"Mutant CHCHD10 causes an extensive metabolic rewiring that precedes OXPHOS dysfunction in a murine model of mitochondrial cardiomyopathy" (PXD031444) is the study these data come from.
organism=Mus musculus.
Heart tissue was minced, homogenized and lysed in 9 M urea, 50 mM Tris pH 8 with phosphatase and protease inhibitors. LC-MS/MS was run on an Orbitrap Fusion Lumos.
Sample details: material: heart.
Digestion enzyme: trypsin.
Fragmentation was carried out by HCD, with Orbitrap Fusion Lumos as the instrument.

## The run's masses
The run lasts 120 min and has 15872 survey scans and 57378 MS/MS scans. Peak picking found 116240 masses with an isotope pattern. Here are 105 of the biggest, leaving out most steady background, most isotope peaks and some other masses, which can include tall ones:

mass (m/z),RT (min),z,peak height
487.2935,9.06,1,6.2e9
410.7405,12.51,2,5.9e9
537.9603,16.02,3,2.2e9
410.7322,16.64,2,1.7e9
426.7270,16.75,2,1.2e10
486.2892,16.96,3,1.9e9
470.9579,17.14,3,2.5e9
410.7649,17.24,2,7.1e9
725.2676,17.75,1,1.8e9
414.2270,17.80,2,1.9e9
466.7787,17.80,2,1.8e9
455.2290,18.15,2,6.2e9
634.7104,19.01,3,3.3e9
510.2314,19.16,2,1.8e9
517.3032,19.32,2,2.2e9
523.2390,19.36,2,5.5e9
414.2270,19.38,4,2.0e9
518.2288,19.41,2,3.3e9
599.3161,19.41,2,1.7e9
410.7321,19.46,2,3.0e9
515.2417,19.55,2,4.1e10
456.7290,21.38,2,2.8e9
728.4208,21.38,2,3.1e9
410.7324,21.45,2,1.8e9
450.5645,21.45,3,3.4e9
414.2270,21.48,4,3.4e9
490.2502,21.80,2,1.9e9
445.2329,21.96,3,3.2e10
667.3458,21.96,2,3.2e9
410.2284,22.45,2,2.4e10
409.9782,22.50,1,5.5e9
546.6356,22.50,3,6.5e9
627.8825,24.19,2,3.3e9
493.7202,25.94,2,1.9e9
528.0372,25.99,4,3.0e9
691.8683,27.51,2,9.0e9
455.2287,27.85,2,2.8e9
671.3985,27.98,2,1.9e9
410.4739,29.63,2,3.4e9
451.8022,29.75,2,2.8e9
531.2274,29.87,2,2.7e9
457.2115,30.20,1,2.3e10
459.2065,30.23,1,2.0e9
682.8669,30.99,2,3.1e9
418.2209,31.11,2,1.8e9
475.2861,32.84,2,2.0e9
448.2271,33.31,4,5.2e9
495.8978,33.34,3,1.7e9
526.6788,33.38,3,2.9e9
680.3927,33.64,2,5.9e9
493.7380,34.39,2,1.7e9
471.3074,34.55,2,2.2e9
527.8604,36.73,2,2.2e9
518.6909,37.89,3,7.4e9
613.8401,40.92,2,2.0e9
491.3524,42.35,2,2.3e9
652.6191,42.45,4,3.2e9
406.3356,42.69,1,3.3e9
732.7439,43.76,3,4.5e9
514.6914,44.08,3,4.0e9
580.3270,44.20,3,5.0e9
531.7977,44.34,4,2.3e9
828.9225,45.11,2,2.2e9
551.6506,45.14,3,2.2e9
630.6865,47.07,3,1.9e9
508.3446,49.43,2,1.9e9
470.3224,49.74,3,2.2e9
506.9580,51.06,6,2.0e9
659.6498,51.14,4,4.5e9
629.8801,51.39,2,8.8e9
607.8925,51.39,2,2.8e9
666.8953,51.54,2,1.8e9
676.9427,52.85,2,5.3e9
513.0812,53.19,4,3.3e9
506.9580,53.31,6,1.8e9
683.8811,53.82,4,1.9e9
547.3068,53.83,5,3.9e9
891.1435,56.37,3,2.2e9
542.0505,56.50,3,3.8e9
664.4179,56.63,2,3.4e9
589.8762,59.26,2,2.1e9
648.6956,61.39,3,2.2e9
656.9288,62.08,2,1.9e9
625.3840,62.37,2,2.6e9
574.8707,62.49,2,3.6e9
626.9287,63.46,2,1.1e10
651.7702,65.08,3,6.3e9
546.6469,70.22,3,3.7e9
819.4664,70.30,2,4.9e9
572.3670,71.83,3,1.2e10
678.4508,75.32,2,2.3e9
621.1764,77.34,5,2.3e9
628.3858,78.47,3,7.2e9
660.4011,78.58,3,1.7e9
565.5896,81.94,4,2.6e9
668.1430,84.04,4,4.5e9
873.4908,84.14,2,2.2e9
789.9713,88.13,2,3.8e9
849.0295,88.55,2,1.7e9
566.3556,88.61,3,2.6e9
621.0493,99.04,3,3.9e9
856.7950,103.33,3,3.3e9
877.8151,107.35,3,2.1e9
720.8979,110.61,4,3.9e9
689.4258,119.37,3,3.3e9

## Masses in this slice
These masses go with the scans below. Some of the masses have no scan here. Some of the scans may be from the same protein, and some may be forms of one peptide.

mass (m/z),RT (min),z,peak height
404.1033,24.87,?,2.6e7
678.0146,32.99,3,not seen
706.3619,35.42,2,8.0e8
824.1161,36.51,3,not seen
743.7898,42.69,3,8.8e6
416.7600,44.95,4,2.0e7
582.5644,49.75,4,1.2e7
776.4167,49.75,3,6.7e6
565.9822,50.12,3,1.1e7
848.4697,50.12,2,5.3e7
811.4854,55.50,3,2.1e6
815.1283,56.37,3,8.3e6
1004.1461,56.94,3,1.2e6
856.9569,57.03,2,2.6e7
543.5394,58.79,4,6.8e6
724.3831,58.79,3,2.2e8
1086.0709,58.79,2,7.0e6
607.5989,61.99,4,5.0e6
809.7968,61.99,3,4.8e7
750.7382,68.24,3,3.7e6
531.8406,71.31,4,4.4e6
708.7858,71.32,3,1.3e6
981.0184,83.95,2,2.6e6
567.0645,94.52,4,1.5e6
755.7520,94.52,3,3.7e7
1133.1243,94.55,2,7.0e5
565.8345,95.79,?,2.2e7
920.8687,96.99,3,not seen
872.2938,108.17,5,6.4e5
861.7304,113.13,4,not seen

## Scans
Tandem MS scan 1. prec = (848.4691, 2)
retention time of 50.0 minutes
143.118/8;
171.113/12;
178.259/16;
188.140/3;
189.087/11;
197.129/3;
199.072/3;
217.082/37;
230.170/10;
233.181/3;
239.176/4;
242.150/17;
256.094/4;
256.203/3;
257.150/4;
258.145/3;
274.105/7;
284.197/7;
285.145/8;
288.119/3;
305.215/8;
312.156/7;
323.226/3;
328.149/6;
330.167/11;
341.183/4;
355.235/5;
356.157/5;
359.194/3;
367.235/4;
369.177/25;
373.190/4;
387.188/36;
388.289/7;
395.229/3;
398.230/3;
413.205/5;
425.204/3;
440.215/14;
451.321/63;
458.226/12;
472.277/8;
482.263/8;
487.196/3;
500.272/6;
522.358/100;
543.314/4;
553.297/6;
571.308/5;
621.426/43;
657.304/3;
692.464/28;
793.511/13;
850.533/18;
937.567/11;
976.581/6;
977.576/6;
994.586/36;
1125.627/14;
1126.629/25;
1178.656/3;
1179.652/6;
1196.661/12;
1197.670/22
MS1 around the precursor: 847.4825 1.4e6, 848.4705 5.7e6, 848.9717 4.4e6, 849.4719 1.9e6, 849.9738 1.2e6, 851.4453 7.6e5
Sequence: SEIGIAMGSGTAVAK(tmtpro)
Confidence: very high, 99%
Lower-ranked matches: nothing close
Source protein: Sarcoplasmic/endoplasmic reticulum calcium ATPase 2 (Atp2a2, O55143)
Peak assignments:
451.321,y1
522.358,y2
621.426,y3
692.464,y4
793.511,y5
850.533,y6
937.567,y7
994.586,y8
1125.627,y9
1196.661,y10
217.082,b2
330.167,b3
387.188,b4
500.272,b5
571.308,b6
976.581,y8-H2O
1178.656,y10-H2O
199.072,b2-H2O
312.156,b3-H2O
369.177,b4-H2O
482.263,b5-H2O
553.297,b6-H2O
189.087,a2
359.194,a4
472.277,a5
543.314,a6
143.118,internal IG-CO
171.113,internal IG
242.150,internal GIA
284.197,internal IGI
355.235,internal IGIA
373.190,internal GIAM
305.215,intact tag

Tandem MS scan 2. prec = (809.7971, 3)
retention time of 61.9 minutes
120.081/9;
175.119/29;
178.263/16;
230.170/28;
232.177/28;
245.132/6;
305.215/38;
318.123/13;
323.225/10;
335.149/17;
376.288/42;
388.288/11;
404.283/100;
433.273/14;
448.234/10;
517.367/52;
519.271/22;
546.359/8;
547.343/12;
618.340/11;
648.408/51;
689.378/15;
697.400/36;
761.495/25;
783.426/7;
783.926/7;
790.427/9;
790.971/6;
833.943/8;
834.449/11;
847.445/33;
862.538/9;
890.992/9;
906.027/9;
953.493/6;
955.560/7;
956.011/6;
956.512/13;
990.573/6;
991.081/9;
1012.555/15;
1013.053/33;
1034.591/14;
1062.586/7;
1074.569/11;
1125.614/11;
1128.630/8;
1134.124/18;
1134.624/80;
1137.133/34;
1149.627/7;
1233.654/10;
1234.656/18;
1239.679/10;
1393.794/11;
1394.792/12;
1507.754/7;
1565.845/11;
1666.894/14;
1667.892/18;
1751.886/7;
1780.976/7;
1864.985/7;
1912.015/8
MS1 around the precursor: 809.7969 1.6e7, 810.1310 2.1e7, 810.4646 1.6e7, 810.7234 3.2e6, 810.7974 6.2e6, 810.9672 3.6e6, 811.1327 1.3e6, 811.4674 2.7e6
Sequence: (tmtpro)-VIMITGDNK(tmtpro)GTAVAIC(cam)R
Confidence: very high, 99%
Lower-ranked matches: nothing close
Source protein: Sarcoplasmic/endoplasmic reticulum calcium ATPase 2 (Atp2a2, O55143)
Peak assignments:
175.119,y1
335.149,y2
448.234,y3
519.271,y4
618.340,y5
689.378,y6
790.427,y7
847.445,y8
1393.794,y10
697.400,y10++
1565.845,y12
783.426,y12++
1666.894,y13
833.943,y13++
956.011,y15++
1012.555,y16++
404.283,b1
517.367,b2
648.408,b3
761.495,b4
862.538,b5
1034.591,b7
790.971,b9++
990.573,b14++
318.123,y2-NH3
376.288,a1
245.132,internal IM
305.215,intact tag
783.926,y12++ M+1
834.449,y13++ M+1
956.512,y15++ M+1
991.081,b14++ M+1
1013.053,y16++ M+1
1394.792,y10 M+1
1667.892,y13 M+1

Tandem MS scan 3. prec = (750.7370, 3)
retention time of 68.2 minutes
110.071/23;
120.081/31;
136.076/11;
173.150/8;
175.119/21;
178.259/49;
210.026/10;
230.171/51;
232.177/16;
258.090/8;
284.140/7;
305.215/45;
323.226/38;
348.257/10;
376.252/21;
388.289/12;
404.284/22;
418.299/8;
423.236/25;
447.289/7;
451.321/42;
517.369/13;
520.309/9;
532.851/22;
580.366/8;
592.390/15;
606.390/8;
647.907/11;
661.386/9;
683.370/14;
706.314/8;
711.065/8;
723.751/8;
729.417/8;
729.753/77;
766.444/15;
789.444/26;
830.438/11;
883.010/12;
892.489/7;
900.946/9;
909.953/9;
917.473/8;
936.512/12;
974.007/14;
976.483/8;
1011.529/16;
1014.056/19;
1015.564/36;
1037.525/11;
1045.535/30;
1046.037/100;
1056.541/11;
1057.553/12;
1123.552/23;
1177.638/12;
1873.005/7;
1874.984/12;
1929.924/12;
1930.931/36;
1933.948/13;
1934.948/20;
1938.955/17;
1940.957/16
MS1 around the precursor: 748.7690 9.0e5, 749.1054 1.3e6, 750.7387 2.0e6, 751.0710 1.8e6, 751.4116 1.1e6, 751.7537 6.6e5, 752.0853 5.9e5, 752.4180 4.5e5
Sequence: (tmtpro)-ASGYFSRPWQWEK(tmtpro)
Confidence: very high, 99%
Lower-ranked matches: nothing close
Source protein: Serine hydrolase RBBP9 (Rbbp9, O88851)
Peak assignments:
451.321,y1
580.366,y2
766.444,y3
1177.638,y6
376.252,b1
520.309,b3
683.370,b4
830.438,b5
917.473,b6
1056.541,b7-NH3
348.257,a1
120.081,Imm-F
136.076,Imm-Y
305.215,intact tag
1057.553,b7-NH3 M+1

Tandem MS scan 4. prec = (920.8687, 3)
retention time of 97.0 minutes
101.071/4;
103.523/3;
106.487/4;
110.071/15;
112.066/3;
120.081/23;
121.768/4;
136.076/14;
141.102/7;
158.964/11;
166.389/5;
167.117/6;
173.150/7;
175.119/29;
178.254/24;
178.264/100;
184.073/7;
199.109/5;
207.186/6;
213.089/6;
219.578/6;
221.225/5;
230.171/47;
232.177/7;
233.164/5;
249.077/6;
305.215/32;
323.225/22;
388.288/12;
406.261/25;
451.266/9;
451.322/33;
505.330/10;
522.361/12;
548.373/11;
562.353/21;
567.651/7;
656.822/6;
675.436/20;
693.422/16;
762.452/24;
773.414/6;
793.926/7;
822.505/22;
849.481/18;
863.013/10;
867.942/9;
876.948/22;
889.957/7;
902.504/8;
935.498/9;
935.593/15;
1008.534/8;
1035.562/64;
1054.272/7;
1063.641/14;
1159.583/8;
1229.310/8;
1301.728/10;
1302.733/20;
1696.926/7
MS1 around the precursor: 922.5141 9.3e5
Sequence: (tmtpro)-TVGLFLQGGK(tmtpro)DWSPTLYIR as its M+1 isotope
Confidence: very high, 99%
Lower-ranked matches: nothing close
Source protein: Glycerol-3-phosphate dehydrogenase, mitochondrial (Gpd2, Q64521)
Peak assignments:
175.119,y1
451.266,y3
762.452,y6
849.481,y7
1035.562,y8
1696.926,y12
406.261,b1
505.330,b2
562.353,b3
675.436,b4
822.505,b5
935.593,b6
1063.641,b7
863.013,b11++
101.071,Imm-Q
120.081,Imm-F
136.076,Imm-Y
305.215,intact tag

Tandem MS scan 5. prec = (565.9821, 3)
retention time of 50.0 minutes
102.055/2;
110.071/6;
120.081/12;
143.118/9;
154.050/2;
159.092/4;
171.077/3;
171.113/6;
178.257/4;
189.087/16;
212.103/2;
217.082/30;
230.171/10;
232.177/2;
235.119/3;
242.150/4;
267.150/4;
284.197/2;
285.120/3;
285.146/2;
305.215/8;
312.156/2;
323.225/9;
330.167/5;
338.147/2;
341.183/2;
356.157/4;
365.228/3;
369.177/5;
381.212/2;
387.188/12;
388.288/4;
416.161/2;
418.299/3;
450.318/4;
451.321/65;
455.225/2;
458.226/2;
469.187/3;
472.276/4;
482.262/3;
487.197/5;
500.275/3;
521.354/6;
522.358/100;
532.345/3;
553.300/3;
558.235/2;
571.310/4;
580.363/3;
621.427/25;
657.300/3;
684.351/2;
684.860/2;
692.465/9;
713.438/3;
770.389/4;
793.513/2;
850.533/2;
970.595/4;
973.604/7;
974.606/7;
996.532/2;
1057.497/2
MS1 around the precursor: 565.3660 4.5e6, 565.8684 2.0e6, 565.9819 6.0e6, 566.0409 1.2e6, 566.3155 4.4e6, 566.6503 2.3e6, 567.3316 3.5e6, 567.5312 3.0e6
Same neutral mass as scan 1, in a different charge state and at about the same time. Recurring here: that scan's b5, b6, y1, y2, y3, y4, y5 and y6.
Sequence: SEIGIAMGSGTAVAK(tmtpro)
Confidence: very high, 99%
Lower-ranked matches: nothing close
Source protein: Sarcoplasmic/endoplasmic reticulum calcium ATPase 2 (Atp2a2, O55143)
Peak assignments:
451.321,y1
522.358,y2
621.427,y3
692.465,y4
793.513,y5
850.533,y6
217.082,b2
330.167,b3
387.188,b4
500.275,b5
571.310,b6
312.156,b3-H2O
369.177,b4-H2O
482.262,b5-H2O
553.300,b6-H2O
1057.497,b12-H2O
189.087,a2
472.276,a5
143.118,internal IG-CO
171.113,internal IG
242.150,internal GIA
284.197,internal IGI
102.055,Imm-E
305.215,intact tag

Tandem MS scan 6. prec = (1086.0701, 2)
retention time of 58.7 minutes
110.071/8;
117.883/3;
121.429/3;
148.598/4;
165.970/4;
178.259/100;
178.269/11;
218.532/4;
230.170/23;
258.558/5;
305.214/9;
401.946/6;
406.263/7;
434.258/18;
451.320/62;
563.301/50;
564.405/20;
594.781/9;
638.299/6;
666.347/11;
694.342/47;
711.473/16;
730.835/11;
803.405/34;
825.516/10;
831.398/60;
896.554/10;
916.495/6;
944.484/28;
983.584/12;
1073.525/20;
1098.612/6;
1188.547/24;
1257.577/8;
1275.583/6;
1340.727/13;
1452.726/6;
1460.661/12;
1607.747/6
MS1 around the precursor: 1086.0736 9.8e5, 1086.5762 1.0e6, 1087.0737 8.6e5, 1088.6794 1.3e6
Sequence: (tmtpro)-EEMHLEDSANFIK(tmtpro)
Confidence: very high, 99%
Lower-ranked matches: nothing close
Source protein: Sarcoplasmic/endoplasmic reticulum calcium ATPase 2 (Atp2a2, O55143)
Peak assignments:
451.320,y1
564.405,y2
711.473,y3
825.516,y4
896.554,y5
983.584,y6
1098.612,y7
1340.727,y9
434.258,b1
563.301,b2
694.342,b3
831.398,b4
944.484,b5
1073.525,b6
1188.547,b7
594.781,b7++
1275.583,b8
638.299,b8++
1460.661,b10
730.835,b10++
1607.747,b11
1257.577,b8-H2O
406.263,a1
666.347,a3
803.405,a4
916.495,a5
110.071,Imm-H
305.214,intact tag

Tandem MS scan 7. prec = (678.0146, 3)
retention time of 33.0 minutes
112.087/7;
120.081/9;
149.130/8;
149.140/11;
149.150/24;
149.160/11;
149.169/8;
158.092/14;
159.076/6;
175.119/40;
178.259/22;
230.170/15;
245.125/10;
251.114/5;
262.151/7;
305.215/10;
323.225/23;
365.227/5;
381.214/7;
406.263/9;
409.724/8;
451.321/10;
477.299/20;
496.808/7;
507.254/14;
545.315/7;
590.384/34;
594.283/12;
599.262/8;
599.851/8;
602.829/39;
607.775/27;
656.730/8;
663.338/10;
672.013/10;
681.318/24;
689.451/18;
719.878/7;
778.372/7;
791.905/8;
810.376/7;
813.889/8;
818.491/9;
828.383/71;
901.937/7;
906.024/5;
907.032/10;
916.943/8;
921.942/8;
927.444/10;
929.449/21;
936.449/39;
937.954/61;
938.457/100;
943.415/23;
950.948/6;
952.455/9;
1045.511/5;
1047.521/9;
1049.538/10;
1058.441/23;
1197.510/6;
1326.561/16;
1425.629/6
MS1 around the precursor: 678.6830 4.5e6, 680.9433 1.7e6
Sequence: (tmtpro)-TALVERDDFSSGTSSR
Confidence: very high, 99%
Lower-ranked matches: nothing close
Source protein: Glycerol-3-phosphate dehydrogenase, mitochondrial (Gpd2, Q64521)
Peak assignments:
175.119,y1
262.151,y2
507.254,y5
594.283,y6
681.318,y7
828.383,y8
943.415,y9
1058.441,y10
607.775,y11++
778.372,y14++
813.889,y15++
406.263,b1
477.299,b2
590.384,b3
689.451,b4
818.491,b5
545.315,b7++
602.829,b8++
719.878,b10++
791.905,b12++
158.092,y1-NH3
245.125,y2-NH3
810.376,y8-H2O
1197.510,y11-NH3
599.262,y11-NH3++
1326.561,y12-NH3
1425.629,y13-NH3
672.013,p-H2O+++
159.076,internal GT
112.087,Imm-R-NH3
120.081,Imm-F
305.215,intact tag

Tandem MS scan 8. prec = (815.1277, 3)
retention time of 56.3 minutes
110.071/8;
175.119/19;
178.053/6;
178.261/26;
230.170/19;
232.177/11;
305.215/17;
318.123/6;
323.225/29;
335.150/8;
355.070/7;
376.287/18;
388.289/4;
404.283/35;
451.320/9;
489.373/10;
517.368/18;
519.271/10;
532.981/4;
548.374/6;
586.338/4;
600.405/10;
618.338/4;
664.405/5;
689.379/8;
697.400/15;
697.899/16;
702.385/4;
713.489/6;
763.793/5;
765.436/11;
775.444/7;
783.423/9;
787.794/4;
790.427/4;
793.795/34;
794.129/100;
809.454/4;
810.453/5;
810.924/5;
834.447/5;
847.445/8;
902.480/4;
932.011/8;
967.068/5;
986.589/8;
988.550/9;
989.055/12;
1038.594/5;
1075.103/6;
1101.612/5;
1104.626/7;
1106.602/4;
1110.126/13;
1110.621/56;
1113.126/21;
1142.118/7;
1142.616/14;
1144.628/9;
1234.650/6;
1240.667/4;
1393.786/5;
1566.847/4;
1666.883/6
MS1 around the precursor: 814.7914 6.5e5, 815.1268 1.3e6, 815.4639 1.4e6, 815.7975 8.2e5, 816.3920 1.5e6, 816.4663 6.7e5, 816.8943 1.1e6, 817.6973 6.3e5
Against scan 2, this peptide measures about 15.99 Da heavier. Shared peaks include that scan's y5, y6, y7, y8, y10, y10++, y12++ and y13. Shifted by that mass: scan 2's b3 to 664.405.
Sequence: (tmtpro)-VIM(ox)ITGDNK(tmtpro)GTAVAIC(cam)R
Confidence: very high, 99%
Lower-ranked matches: nothing close
Source protein: Sarcoplasmic/endoplasmic reticulum calcium ATPase 2 (Atp2a2, O55143)
Peak assignments:
175.119,y1
335.150,y2
519.271,y4
618.338,y5
689.379,y6
790.427,y7
847.445,y8
1393.786,y10
697.400,y10++
783.423,y12++
1666.883,y13
404.283,b1
517.368,b2
664.405,b3
318.123,y2-NH3
600.405,b3-CH4SO
713.489,b4-CH4SO
986.589,b7-CH4SO
376.287,a1
489.373,a2
793.795,p-CH4SO+++
809.454,p-NH3+++
305.215,intact tag
697.899,y10++ M+1

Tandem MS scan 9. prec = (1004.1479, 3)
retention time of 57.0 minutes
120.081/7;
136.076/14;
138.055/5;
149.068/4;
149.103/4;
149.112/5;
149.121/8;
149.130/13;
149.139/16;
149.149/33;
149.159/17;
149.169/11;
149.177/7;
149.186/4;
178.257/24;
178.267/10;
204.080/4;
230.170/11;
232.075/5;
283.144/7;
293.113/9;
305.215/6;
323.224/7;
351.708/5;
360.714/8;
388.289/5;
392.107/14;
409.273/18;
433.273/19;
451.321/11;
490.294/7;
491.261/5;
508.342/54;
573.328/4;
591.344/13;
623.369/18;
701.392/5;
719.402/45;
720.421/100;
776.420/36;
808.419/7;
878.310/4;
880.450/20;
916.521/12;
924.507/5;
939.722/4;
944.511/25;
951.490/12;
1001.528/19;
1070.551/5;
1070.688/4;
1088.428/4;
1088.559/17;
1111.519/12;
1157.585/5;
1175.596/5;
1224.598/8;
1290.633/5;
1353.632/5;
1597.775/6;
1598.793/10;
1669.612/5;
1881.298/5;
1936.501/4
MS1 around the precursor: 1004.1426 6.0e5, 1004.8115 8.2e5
Sequence: (tmtpro)-QGTQGPAGSSN(deam)GFYEIC(cam)AC(cam)PDGK(tmtpro)
Confidence: high, 85%
Lower-ranked matches: nothing close
Source protein: Gamma-sarcoglycan (Sgcg, P82348)
Peak assignments:
451.321,y1
508.342,y2
623.369,y3
720.421,y4
360.714,y4++
880.450,y5
951.490,y6
1111.519,y7
1224.598,y8
1353.632,y9
433.273,b1
490.294,b2
591.344,b3
719.402,b4
776.420,b5
944.511,b7
1001.528,b8
1088.559,b9
1175.596,b10
1290.633,b11
351.708,y4-H2O++
573.328,b3-H2O
701.392,b4-H2O
1070.551,b9-H2O
1157.585,b10-H2O
916.521,a7
204.080,internal C(cam)A-CO
232.075,internal C(cam)A
293.113,internal YE
392.107,internal C(cam)AC(cam)
120.081,Imm-F
136.076,Imm-Y
305.215,intact tag

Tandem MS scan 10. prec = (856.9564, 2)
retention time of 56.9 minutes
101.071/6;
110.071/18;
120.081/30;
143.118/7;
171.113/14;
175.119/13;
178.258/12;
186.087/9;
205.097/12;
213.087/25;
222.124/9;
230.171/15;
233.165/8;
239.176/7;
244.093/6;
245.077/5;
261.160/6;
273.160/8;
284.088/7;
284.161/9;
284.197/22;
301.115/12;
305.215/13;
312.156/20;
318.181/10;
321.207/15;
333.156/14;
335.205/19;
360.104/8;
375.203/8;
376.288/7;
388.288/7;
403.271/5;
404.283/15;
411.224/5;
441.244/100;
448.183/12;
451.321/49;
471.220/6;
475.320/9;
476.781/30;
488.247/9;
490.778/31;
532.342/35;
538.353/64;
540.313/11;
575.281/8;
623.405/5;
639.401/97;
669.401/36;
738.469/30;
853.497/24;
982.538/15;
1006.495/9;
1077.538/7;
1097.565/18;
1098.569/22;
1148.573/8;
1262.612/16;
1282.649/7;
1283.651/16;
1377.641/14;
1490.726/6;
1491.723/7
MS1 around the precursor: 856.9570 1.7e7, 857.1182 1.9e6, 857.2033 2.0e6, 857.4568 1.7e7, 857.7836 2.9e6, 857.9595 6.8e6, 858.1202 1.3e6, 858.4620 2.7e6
Sequence: IGIFGQDEDVTSK(tmtpro)
Confidence: very high, 99%
Lower-ranked matches: nothing close
Source protein: Sarcoplasmic/endoplasmic reticulum calcium ATPase 2 (Atp2a2, O55143)
Peak assignments:
451.321,y1
538.353,y2
639.401,y3
738.469,y4
853.497,y5
982.538,y6
1097.565,y7
1282.649,y9
171.113,b2
284.197,b3
143.118,a2
301.115,internal GQD
318.181,internal GIF
333.156,internal FGQ
360.104,internal DED
375.203,internal GIFG
448.183,internal FGQD
101.071,Imm-Q
120.081,Imm-F
305.215,intact tag
1098.569,y7 M+1

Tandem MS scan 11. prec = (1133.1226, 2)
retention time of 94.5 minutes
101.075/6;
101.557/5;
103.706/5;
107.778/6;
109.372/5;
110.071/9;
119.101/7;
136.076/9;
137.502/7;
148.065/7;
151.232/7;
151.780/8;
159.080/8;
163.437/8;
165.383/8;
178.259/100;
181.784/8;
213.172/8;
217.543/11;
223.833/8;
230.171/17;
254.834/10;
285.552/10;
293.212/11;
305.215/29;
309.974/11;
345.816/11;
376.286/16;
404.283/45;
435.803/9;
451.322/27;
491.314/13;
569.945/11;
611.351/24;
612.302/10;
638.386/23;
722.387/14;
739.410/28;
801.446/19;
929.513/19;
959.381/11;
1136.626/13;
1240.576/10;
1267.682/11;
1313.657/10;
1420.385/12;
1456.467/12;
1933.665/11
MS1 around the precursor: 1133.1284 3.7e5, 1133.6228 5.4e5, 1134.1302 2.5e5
Sequence: (tmtpro)-VSFYQLSHFLQC(cam)K(tmtpro)
Confidence: very high, 99%
Lower-ranked matches: nothing close
Source protein: Sarcoplasmic/endoplasmic reticulum calcium ATPase 2 (Atp2a2, O55143)
Peak assignments:
451.322,y1
611.351,y2
739.410,y3
1136.626,y6
404.283,b1
491.314,b2
638.386,b3
801.446,b4
929.513,b5
722.387,y3-NH3
376.286,a1
110.071,Imm-H
136.076,Imm-Y
305.215,intact tag

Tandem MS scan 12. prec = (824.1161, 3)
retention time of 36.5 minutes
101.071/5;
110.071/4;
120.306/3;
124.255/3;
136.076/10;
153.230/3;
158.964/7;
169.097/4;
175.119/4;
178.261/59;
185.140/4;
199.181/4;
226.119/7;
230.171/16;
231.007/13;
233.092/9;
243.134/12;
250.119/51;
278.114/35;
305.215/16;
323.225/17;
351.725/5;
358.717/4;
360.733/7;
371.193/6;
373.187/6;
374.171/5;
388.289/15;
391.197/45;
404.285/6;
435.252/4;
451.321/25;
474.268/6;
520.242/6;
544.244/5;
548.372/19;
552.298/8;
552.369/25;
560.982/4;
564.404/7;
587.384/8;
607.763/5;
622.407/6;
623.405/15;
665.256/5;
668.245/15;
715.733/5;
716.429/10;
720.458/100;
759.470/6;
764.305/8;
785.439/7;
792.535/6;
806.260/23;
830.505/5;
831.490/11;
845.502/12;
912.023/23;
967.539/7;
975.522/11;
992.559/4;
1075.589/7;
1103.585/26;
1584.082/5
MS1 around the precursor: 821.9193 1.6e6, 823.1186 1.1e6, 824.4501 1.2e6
Sequence: NYLEQPGK(tmtpro)EC(cam)VQPATK(tmtpro)
Confidence: very high, 99%
Lower-ranked matches: nothing close
Source protein: Sarcoplasmic/endoplasmic reticulum calcium ATPase 2 (Atp2a2, O55143)
Peak assignments:
451.321,y1
552.369,y2
623.405,y3
720.458,y4
360.733,y4++
912.023,y11++
278.114,b2
391.197,b3
520.242,b4
351.725,y4-H2O++
830.505,y5-H2O
831.490,y5-NH3
967.539,y12-NH3++
373.187,b3-H2O
374.171,b3-NH3
250.119,a2
169.097,internal PA
226.119,internal QP
243.134,internal LE
371.193,internal LEQ
587.384,internal PGK(tmtpro)
716.429,internal PGK(tmtpro)E
975.522,internal PGK(tmtpro)EC(cam)V
101.071,Imm-Q
136.076,Imm-Y
305.215,intact tag

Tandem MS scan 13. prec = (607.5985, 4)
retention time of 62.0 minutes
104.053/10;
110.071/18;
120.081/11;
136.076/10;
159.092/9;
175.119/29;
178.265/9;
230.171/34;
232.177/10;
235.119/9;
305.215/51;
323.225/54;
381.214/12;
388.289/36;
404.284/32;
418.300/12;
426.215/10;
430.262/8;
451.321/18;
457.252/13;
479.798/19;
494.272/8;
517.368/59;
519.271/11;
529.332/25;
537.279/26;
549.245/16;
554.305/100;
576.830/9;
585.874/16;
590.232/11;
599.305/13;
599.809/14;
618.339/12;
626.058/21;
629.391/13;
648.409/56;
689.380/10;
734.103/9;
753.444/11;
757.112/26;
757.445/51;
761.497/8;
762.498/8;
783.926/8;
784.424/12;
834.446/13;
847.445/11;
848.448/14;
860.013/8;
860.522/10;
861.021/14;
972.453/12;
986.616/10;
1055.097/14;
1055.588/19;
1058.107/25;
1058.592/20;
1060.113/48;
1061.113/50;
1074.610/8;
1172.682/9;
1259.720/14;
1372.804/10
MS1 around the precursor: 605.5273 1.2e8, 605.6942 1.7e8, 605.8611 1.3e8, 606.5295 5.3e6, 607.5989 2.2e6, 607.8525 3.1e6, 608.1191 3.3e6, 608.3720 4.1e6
Same neutral mass as scan 2, at another charge and at about the same time. The peaks in common include that scan's b2, b3, b4, y1, y4, y5, y6 and y8.
Sequence: (tmtpro)-VIMITGDNK(tmtpro)GTAVAIC(cam)R
Confidence: very high, 99%
Lower-ranked matches: nothing close
Source protein: Sarcoplasmic/endoplasmic reticulum calcium ATPase 2 (Atp2a2, O55143)
Peak assignments:
175.119,y1
519.271,y4
618.339,y5
689.380,y6
847.445,y8
404.284,b1
517.368,b2
648.409,b3
761.497,b4
104.053,Imm-M
305.215,intact tag

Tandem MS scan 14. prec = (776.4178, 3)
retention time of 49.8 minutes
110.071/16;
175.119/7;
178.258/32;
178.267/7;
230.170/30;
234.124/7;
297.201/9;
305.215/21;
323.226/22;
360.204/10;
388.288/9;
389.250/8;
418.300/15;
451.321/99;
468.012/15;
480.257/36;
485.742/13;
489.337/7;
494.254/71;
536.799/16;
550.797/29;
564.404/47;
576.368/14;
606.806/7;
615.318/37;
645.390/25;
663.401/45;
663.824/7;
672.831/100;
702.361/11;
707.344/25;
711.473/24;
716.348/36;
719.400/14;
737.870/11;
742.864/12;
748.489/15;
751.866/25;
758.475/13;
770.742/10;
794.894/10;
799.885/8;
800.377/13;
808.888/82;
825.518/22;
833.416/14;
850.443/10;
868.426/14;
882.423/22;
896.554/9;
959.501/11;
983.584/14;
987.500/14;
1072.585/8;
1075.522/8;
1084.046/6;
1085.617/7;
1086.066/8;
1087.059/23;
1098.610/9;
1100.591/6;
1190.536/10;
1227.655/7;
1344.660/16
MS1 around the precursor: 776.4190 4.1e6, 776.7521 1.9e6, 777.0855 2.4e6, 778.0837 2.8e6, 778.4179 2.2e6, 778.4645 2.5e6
Compared with scan 6, the neutral mass is about 156.11 Da heavier. Shared peaks include that scan's y1, y2, y3, y4, y5, y6 and y7. Shifted by that mass: that scan's b2 to 719.400 (b3 here), b3 to 850.443 (b4 here), b4 to 987.500 (b5 here), b5 to 1100.591 (b6 here), b7 to 1344.660 (b8 here).
Sequence: (tmtpro)-REEMHLEDSANFIK(tmtpro)
Confidence: very high, 99%
Lower-ranked matches: nothing close
Source protein: Sarcoplasmic/endoplasmic reticulum calcium ATPase 2 (Atp2a2, O55143)
Peak assignments:
451.321,y1
564.404,y2
711.473,y3
825.518,y4
896.554,y5
983.584,y6
1098.610,y7
1227.655,y8
719.400,b3
360.204,b3++
850.443,b4
987.500,b5
494.254,b5++
1100.591,b6
550.797,b6++
615.318,b7++
1344.660,b8
672.831,b8++
716.348,b9++
751.866,b10++
808.888,b11++
882.423,b12++
833.416,b4-NH3
485.742,b5-NH3++
606.806,b7-NH3++
663.824,b8-H2O++
707.344,b9-H2O++
742.864,b10-H2O++
799.885,b11-H2O++
800.377,b11-NH3++
959.501,a5
1072.585,a6
770.742,p-NH3+++
110.071,Imm-H
305.215,intact tag

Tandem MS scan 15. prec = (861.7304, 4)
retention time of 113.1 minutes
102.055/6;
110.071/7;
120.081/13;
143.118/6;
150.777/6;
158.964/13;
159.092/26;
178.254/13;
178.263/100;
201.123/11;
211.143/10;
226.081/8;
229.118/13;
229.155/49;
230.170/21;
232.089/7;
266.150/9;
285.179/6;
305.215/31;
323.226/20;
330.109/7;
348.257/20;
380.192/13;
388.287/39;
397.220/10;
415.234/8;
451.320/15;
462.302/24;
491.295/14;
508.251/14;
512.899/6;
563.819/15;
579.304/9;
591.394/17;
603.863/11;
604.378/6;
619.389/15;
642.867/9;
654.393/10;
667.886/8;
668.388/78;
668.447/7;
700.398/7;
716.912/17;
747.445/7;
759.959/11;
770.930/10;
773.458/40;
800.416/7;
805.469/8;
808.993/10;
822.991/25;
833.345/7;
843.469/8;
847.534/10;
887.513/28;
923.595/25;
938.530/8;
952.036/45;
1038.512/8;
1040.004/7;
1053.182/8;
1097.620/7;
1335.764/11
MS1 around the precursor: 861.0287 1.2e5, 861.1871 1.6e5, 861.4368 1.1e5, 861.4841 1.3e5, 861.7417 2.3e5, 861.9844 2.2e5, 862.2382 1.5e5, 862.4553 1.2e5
Sequence: (tmtpro)-WK(tmtpro)PWEPLVEEPPAN(deam)QWK(tmtpro)WPI
Confidence: low, 50%
Lower-ranked matches: (tmtpro)-WK(tmtpro)PWEPLVEEPPANQWK(tmtpro)WPI as its M+1 isotope [very low, 30%]; (tmtpro)-WK(tmtpro)PWEPLVEEPPANQ(deam)WK(tmtpro)WPI [very low, 10%]
Source protein: NADH dehydrogenase [ubiquinone] 1 alpha subcomplex subunit 5 (Ndufa5, Q9CPP6)
Peak assignments for the first candidate:
229.155,y2
415.234,y3
847.534,y4
491.295,b1
923.595,b2
462.302,b2++
603.863,b4++
1335.764,b5
668.388,b5++
716.912,b6++
773.458,b7++
822.991,b8++
887.513,b9++
952.036,b10++
211.143,y2-H2O
266.150,internal PPA
747.445,internal QWK(tmtpro)
805.469,internal WK(tmtpro)W
102.055,Imm-E
159.092,Imm-W
305.215,intact tag

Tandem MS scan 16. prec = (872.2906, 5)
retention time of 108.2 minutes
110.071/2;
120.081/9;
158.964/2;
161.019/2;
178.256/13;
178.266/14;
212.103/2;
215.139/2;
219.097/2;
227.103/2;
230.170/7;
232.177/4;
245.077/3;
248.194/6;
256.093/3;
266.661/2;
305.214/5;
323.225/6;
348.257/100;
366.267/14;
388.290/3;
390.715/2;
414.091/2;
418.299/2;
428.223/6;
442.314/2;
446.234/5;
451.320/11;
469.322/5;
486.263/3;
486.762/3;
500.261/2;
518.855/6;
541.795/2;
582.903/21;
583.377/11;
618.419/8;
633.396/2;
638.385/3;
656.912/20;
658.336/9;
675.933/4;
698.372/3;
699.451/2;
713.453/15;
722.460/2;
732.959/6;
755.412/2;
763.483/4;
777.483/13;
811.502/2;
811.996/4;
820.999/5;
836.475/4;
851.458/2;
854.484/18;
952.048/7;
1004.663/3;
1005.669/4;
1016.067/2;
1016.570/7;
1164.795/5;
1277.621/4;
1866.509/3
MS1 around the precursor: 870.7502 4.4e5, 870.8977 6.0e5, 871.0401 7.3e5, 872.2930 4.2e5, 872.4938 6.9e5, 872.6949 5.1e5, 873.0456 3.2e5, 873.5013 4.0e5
Sequence: (tmtpro)-SK(tmtpro)IVEFLQSFDEITAM(ox)TGDGVNDAPALK(tmtpro)K(tmtpro)
Confidence: very high, 99%
Lower-ranked matches: nothing close
Source protein: Sarcoplasmic/endoplasmic reticulum calcium ATPase 2 (Atp2a2, O55143)
Peak assignments:
451.320,y1
442.314,y2++
1164.795,y5
582.903,y5++
618.419,y6++
675.933,y7++
732.959,y8++
469.322,b3++
518.855,b4++
583.377,b5++
656.912,b6++
713.453,b7++
777.483,b8++
820.999,b9++
952.048,b11++
1016.570,b12++
811.996,b9-H2O++
120.081,Imm-F
305.214,intact tag

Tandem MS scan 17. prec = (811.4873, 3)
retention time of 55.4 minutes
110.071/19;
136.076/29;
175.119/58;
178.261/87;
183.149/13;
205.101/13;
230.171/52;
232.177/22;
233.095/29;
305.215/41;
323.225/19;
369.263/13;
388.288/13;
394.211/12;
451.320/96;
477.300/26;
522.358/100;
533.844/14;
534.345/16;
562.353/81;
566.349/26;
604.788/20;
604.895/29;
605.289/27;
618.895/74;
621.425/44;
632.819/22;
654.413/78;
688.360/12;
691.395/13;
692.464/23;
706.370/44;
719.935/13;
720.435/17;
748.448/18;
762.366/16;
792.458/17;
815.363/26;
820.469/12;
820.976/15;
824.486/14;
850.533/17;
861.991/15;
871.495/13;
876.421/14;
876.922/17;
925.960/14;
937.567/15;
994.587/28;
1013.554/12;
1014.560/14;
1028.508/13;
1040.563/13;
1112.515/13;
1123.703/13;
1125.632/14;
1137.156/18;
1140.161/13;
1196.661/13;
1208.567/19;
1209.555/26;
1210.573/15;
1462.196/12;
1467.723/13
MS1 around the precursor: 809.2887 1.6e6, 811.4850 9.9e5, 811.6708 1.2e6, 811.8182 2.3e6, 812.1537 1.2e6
Compared with scan 5, this peptide measures about 736.52 Da heavier. Shared peaks include scan 5's y1, y2, y3, y4 and y6. Shifted by that mass: that scan's b4 to 1123.703 (b5 here).
Sequence: (tmtpro)-K(tmtpro)SEIGIAMGSGTAVAK(tmtpro)
Confidence: very high, 99%
Lower-ranked matches: nothing close
Source protein: Sarcoplasmic/endoplasmic reticulum calcium ATPase 2 (Atp2a2, O55143)
Peak assignments:
451.320,y1
522.358,y2
621.425,y3
692.464,y4
850.533,y6
937.567,y7
994.587,y8
1125.632,y9
1196.661,y10
369.263,b1++
477.300,b3++
533.844,b4++
1123.703,b5
562.353,b5++
618.895,b6++
654.413,b7++
719.935,b8++
748.448,b9++
820.469,b11++
861.991,b12-H2O++
305.215,intact tag
534.345,b4++ M+1
720.435,b8++ M+1
820.976,b11++ M+1

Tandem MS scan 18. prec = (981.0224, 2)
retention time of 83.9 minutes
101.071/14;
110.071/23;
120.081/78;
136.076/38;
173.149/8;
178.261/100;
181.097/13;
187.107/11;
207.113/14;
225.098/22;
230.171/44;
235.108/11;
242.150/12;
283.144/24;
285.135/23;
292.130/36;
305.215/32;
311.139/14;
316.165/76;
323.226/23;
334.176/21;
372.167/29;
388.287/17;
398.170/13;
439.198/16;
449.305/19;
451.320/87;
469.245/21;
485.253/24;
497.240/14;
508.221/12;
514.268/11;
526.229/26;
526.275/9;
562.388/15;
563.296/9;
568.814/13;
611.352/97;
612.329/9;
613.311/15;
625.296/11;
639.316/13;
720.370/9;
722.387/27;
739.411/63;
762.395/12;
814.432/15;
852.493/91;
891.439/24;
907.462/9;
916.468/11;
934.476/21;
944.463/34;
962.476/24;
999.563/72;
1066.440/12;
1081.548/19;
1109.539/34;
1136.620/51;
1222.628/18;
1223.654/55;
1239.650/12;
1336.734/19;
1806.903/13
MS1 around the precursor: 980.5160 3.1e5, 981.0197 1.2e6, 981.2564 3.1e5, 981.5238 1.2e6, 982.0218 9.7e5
Relative to scan 11, the neutral mass is about 304.20 Da lighter. Shared peaks include that scan's y1, y2, y3 and y6. Moved by the same mass: that scan's b2 to 187.107, b3 to 334.176, b4 to 497.240.
Sequence: VSFYQLSHFLQC(cam)K(tmtpro)
Confidence: very high, 99%
Lower-ranked matches: nothing close
Source protein: Sarcoplasmic/endoplasmic reticulum calcium ATPase 2 (Atp2a2, O55143)
Peak assignments:
451.320,y1
611.352,y2
739.411,y3
852.493,y4
999.563,y5
1136.620,y6
568.814,y6++
1223.654,y7
612.329,y7++
1336.734,y8
814.432,y10++
187.107,b2
334.176,b3
497.240,b4
625.296,b5
962.476,b8
1109.539,b9
1222.628,b10
722.387,y3-NH3
316.165,b3-H2O
720.370,b6-H2O
944.463,b8-H2O
469.245,a4
934.476,a8
1081.548,a9
207.113,internal SF-CO
225.098,internal SH
235.108,internal SF
242.150,internal QL
283.144,internal FY-CO
285.135,internal HF
292.130,internal YQ
311.139,internal FY
372.167,internal SHF
398.170,internal SFY
439.198,internal FYQ
485.253,internal LSHF
526.229,internal SFYQ
526.275,internal HFLQ
101.071,Imm-Q
110.071,Imm-H
120.081,Imm-F
136.076,Imm-Y
305.215,intact tag

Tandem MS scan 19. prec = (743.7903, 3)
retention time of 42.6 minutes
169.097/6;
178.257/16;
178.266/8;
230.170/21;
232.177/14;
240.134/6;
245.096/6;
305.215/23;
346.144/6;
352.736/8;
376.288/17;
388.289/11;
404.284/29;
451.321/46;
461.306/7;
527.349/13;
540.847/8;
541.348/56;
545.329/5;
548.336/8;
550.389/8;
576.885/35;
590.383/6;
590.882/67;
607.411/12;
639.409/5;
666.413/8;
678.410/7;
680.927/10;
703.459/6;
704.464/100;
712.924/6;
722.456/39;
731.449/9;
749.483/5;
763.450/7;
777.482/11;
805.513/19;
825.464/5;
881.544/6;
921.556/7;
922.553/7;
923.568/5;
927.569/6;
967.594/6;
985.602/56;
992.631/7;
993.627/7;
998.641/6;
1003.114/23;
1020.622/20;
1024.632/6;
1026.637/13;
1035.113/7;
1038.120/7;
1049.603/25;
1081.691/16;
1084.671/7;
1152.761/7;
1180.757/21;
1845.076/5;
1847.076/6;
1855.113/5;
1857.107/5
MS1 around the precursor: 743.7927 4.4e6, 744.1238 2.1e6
Sequence: (tmtpro)-VGSTK(tmtpro)VPM(ox)TPGVK(tmtpro)
Confidence: very high, 99%
Lower-ranked matches: nothing close
Source protein: Sarcoplasmic/endoplasmic reticulum calcium ATPase 2 (Atp2a2, O55143)
Peak assignments:
451.321,y1
550.389,y2
607.411,y3
704.464,y4
352.736,y4++
805.513,y5
1049.603,y7
404.284,b1
461.306,b2
548.336,b3
1081.691,b5
541.348,b5++
1180.757,b6
590.882,b6++
639.409,b7++
712.924,b8++
763.450,b9++
590.383,y3-NH3
985.602,y7-CH4SO
1084.671,y8-CH4SO
376.288,a1
1152.761,a6
722.456,p-CH4SO+++
245.096,internal PM(ox)
346.144,internal PM(ox)T
678.410,internal GSTK(tmtpro)
305.215,intact tag

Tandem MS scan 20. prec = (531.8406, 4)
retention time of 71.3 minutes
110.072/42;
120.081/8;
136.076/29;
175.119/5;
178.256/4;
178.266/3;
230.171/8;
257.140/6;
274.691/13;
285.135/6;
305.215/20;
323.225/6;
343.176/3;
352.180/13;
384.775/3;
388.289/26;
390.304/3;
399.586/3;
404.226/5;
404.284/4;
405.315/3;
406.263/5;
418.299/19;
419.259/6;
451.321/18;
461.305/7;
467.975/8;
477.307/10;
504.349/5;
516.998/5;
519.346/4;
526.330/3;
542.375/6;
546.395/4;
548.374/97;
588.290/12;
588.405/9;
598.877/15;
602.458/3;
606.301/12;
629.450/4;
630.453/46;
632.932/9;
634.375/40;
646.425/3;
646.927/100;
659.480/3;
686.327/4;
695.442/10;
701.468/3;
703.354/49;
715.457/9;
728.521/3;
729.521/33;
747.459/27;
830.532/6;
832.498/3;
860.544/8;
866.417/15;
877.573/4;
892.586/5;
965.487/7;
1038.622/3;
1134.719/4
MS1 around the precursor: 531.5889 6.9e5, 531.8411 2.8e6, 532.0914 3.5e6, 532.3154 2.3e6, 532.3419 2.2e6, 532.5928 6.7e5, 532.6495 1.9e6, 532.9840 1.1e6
Sequence: (tmtpro)-TLDILK(tmtpro)HFPK(tmtpro)
Confidence: very high, 99%
Lower-ranked matches: nothing close
Source protein: NADH dehydrogenase [ubiquinone] 1 alpha subcomplex subunit 5 (Ndufa5, Q9CPP6)
Peak assignments:
451.321,y1
548.374,y2
274.691,y2++
695.442,y3
832.498,y4
406.263,b1
519.346,b2
634.375,b3
747.459,b4
860.544,b5
646.927,b6++
715.457,b7++
477.307,b7+++
526.330,b8+++
257.140,internal HF-CO
285.135,internal HF
546.395,internal LK(tmtpro)
659.480,internal ILK(tmtpro)
110.072,Imm-H
120.081,Imm-F
305.215,intact tag

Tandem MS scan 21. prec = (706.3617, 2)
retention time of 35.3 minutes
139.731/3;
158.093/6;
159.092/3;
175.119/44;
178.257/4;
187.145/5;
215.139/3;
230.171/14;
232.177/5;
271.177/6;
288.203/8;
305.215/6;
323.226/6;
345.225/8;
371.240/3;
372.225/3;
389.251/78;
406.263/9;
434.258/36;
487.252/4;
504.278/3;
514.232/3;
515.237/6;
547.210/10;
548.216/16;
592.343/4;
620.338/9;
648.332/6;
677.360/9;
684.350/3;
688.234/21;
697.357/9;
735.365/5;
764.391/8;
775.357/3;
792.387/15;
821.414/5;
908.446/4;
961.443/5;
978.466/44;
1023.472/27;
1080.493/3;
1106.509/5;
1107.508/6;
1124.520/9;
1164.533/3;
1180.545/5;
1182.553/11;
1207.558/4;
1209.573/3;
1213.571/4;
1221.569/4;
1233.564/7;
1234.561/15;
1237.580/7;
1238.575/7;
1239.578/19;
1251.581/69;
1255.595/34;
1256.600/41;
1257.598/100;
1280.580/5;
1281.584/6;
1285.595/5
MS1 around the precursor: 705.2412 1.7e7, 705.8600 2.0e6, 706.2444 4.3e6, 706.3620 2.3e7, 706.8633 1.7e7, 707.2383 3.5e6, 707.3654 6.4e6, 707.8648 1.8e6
Sequence: (tmtpro)-EWGSGSDTLR
Confidence: very high, 99%
Lower-ranked matches: nothing close
Source protein: Sarcoplasmic/endoplasmic reticulum calcium ATPase 2 (Atp2a2, O55143)
Peak assignments:
175.119,y1
288.203,y2
389.251,y3
504.278,y4
648.332,y6
735.365,y7
792.387,y8
978.466,y9
434.258,b1
620.338,b2
677.360,b3
764.391,b4
821.414,b5
908.446,b6
1023.472,b7
1124.520,b8
158.093,y1-NH3
271.177,y2-NH3
371.240,y3-H2O
372.225,y3-NH3
487.252,y4-NH3
775.357,y8-NH3
961.443,y9-NH3
1106.509,b8-H2O
406.263,a1
592.343,a2
697.357,p-H2O++
187.145,internal TL-CO
215.139,internal TL
159.092,Imm-W
305.215,intact tag
1107.508,b8-H2O M+1

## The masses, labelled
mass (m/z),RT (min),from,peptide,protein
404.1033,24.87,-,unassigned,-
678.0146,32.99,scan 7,(tmtpro)-TALVERDDFSSGTSSR,Gpd2
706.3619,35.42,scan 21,(tmtpro)-EWGSGSDTLR,Atp2a2
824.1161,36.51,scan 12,NYLEQPGK(tmtpro)EC(cam)VQPATK(tmtpro),Atp2a2
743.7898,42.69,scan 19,(tmtpro)-VGSTK(tmtpro)VPM(ox)TPGVK(tmtpro),Atp2a2
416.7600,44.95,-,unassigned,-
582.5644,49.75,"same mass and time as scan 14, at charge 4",(tmtpro)-REEMHLEDSANFIK(tmtpro),Atp2a2
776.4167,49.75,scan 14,(tmtpro)-REEMHLEDSANFIK(tmtpro),Atp2a2
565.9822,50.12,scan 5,SEIGIAMGSGTAVAK(tmtpro),Atp2a2
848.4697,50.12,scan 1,SEIGIAMGSGTAVAK(tmtpro),Atp2a2
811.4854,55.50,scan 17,(tmtpro)-K(tmtpro)SEIGIAMGSGTAVAK(tmtpro),Atp2a2
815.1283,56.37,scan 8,(tmtpro)-VIM(ox)ITGDNK(tmtpro)GTAVAIC(cam)R,Atp2a2
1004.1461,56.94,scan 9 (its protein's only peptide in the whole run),(tmtpro)-QGTQGPAGSSN(deam)GFYEIC(cam)AC(cam)PDGK(tmtpro),Sgcg (rests on one peptide)
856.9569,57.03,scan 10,IGIFGQDEDVTSK(tmtpro),Atp2a2
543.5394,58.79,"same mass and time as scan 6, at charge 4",(tmtpro)-EEMHLEDSANFIK(tmtpro),Atp2a2
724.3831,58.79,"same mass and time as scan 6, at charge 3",(tmtpro)-EEMHLEDSANFIK(tmtpro),Atp2a2
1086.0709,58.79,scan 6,(tmtpro)-EEMHLEDSANFIK(tmtpro),Atp2a2
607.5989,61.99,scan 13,(tmtpro)-VIMITGDNK(tmtpro)GTAVAIC(cam)R,Atp2a2
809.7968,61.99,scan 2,(tmtpro)-VIMITGDNK(tmtpro)GTAVAIC(cam)R,Atp2a2
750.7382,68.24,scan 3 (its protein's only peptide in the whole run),(tmtpro)-ASGYFSRPWQWEK(tmtpro),Rbbp9 (rests on one peptide)
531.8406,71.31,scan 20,(tmtpro)-TLDILK(tmtpro)HFPK(tmtpro),Ndufa5
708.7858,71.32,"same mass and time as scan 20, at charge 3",(tmtpro)-TLDILK(tmtpro)HFPK(tmtpro),Ndufa5
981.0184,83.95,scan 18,VSFYQLSHFLQC(cam)K(tmtpro),Atp2a2
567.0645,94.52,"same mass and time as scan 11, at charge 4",(tmtpro)-VSFYQLSHFLQC(cam)K(tmtpro),Atp2a2
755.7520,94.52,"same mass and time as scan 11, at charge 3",(tmtpro)-VSFYQLSHFLQC(cam)K(tmtpro),Atp2a2
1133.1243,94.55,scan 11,(tmtpro)-VSFYQLSHFLQC(cam)K(tmtpro),Atp2a2
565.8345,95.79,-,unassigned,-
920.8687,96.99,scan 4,(tmtpro)-TVGLFLQGGK(tmtpro)DWSPTLYIR as its M+1 isotope,Gpd2
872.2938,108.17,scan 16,(tmtpro)-SK(tmtpro)IVEFLQSFDEITAM(ox)TGDGVNDAPALK(tmtpro)K(tmtpro),Atp2a2
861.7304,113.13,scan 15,(tmtpro)-WK(tmtpro)PWEPLVEEPPAN(deam)QWK(tmtpro)WPI (uncertain),Ndufa5

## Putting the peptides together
- Scans 1, 2, 5, 6, 8, 10, 11, 12, 13, 14, 16, 17, 18, 19 and 21: 11 peptides of Sarcoplasmic/endoplasmic reticulum calcium ATPase 2 (Atp2a2, O55143). These scans cover residues 529-541, 550-559, 572-585, 620-636, 638-650, 684-727, 864-876 and 989-1004 of its 1044 residues.
- Scans 4 and 7: 2 peptides of Glycerol-3-phosphate dehydrogenase, mitochondrial (Gpd2, Q64521). These scans cover residues 95-110 and 464-482 of its 727 residues.
- Scans 15 and 20: 2 peptides of NADH dehydrogenase [ubiquinone] 1 alpha subcomplex subunit 5 (Ndufa5, Q9CPP6). These scans cover residues 31-40 and 97-116 of its 116 residues.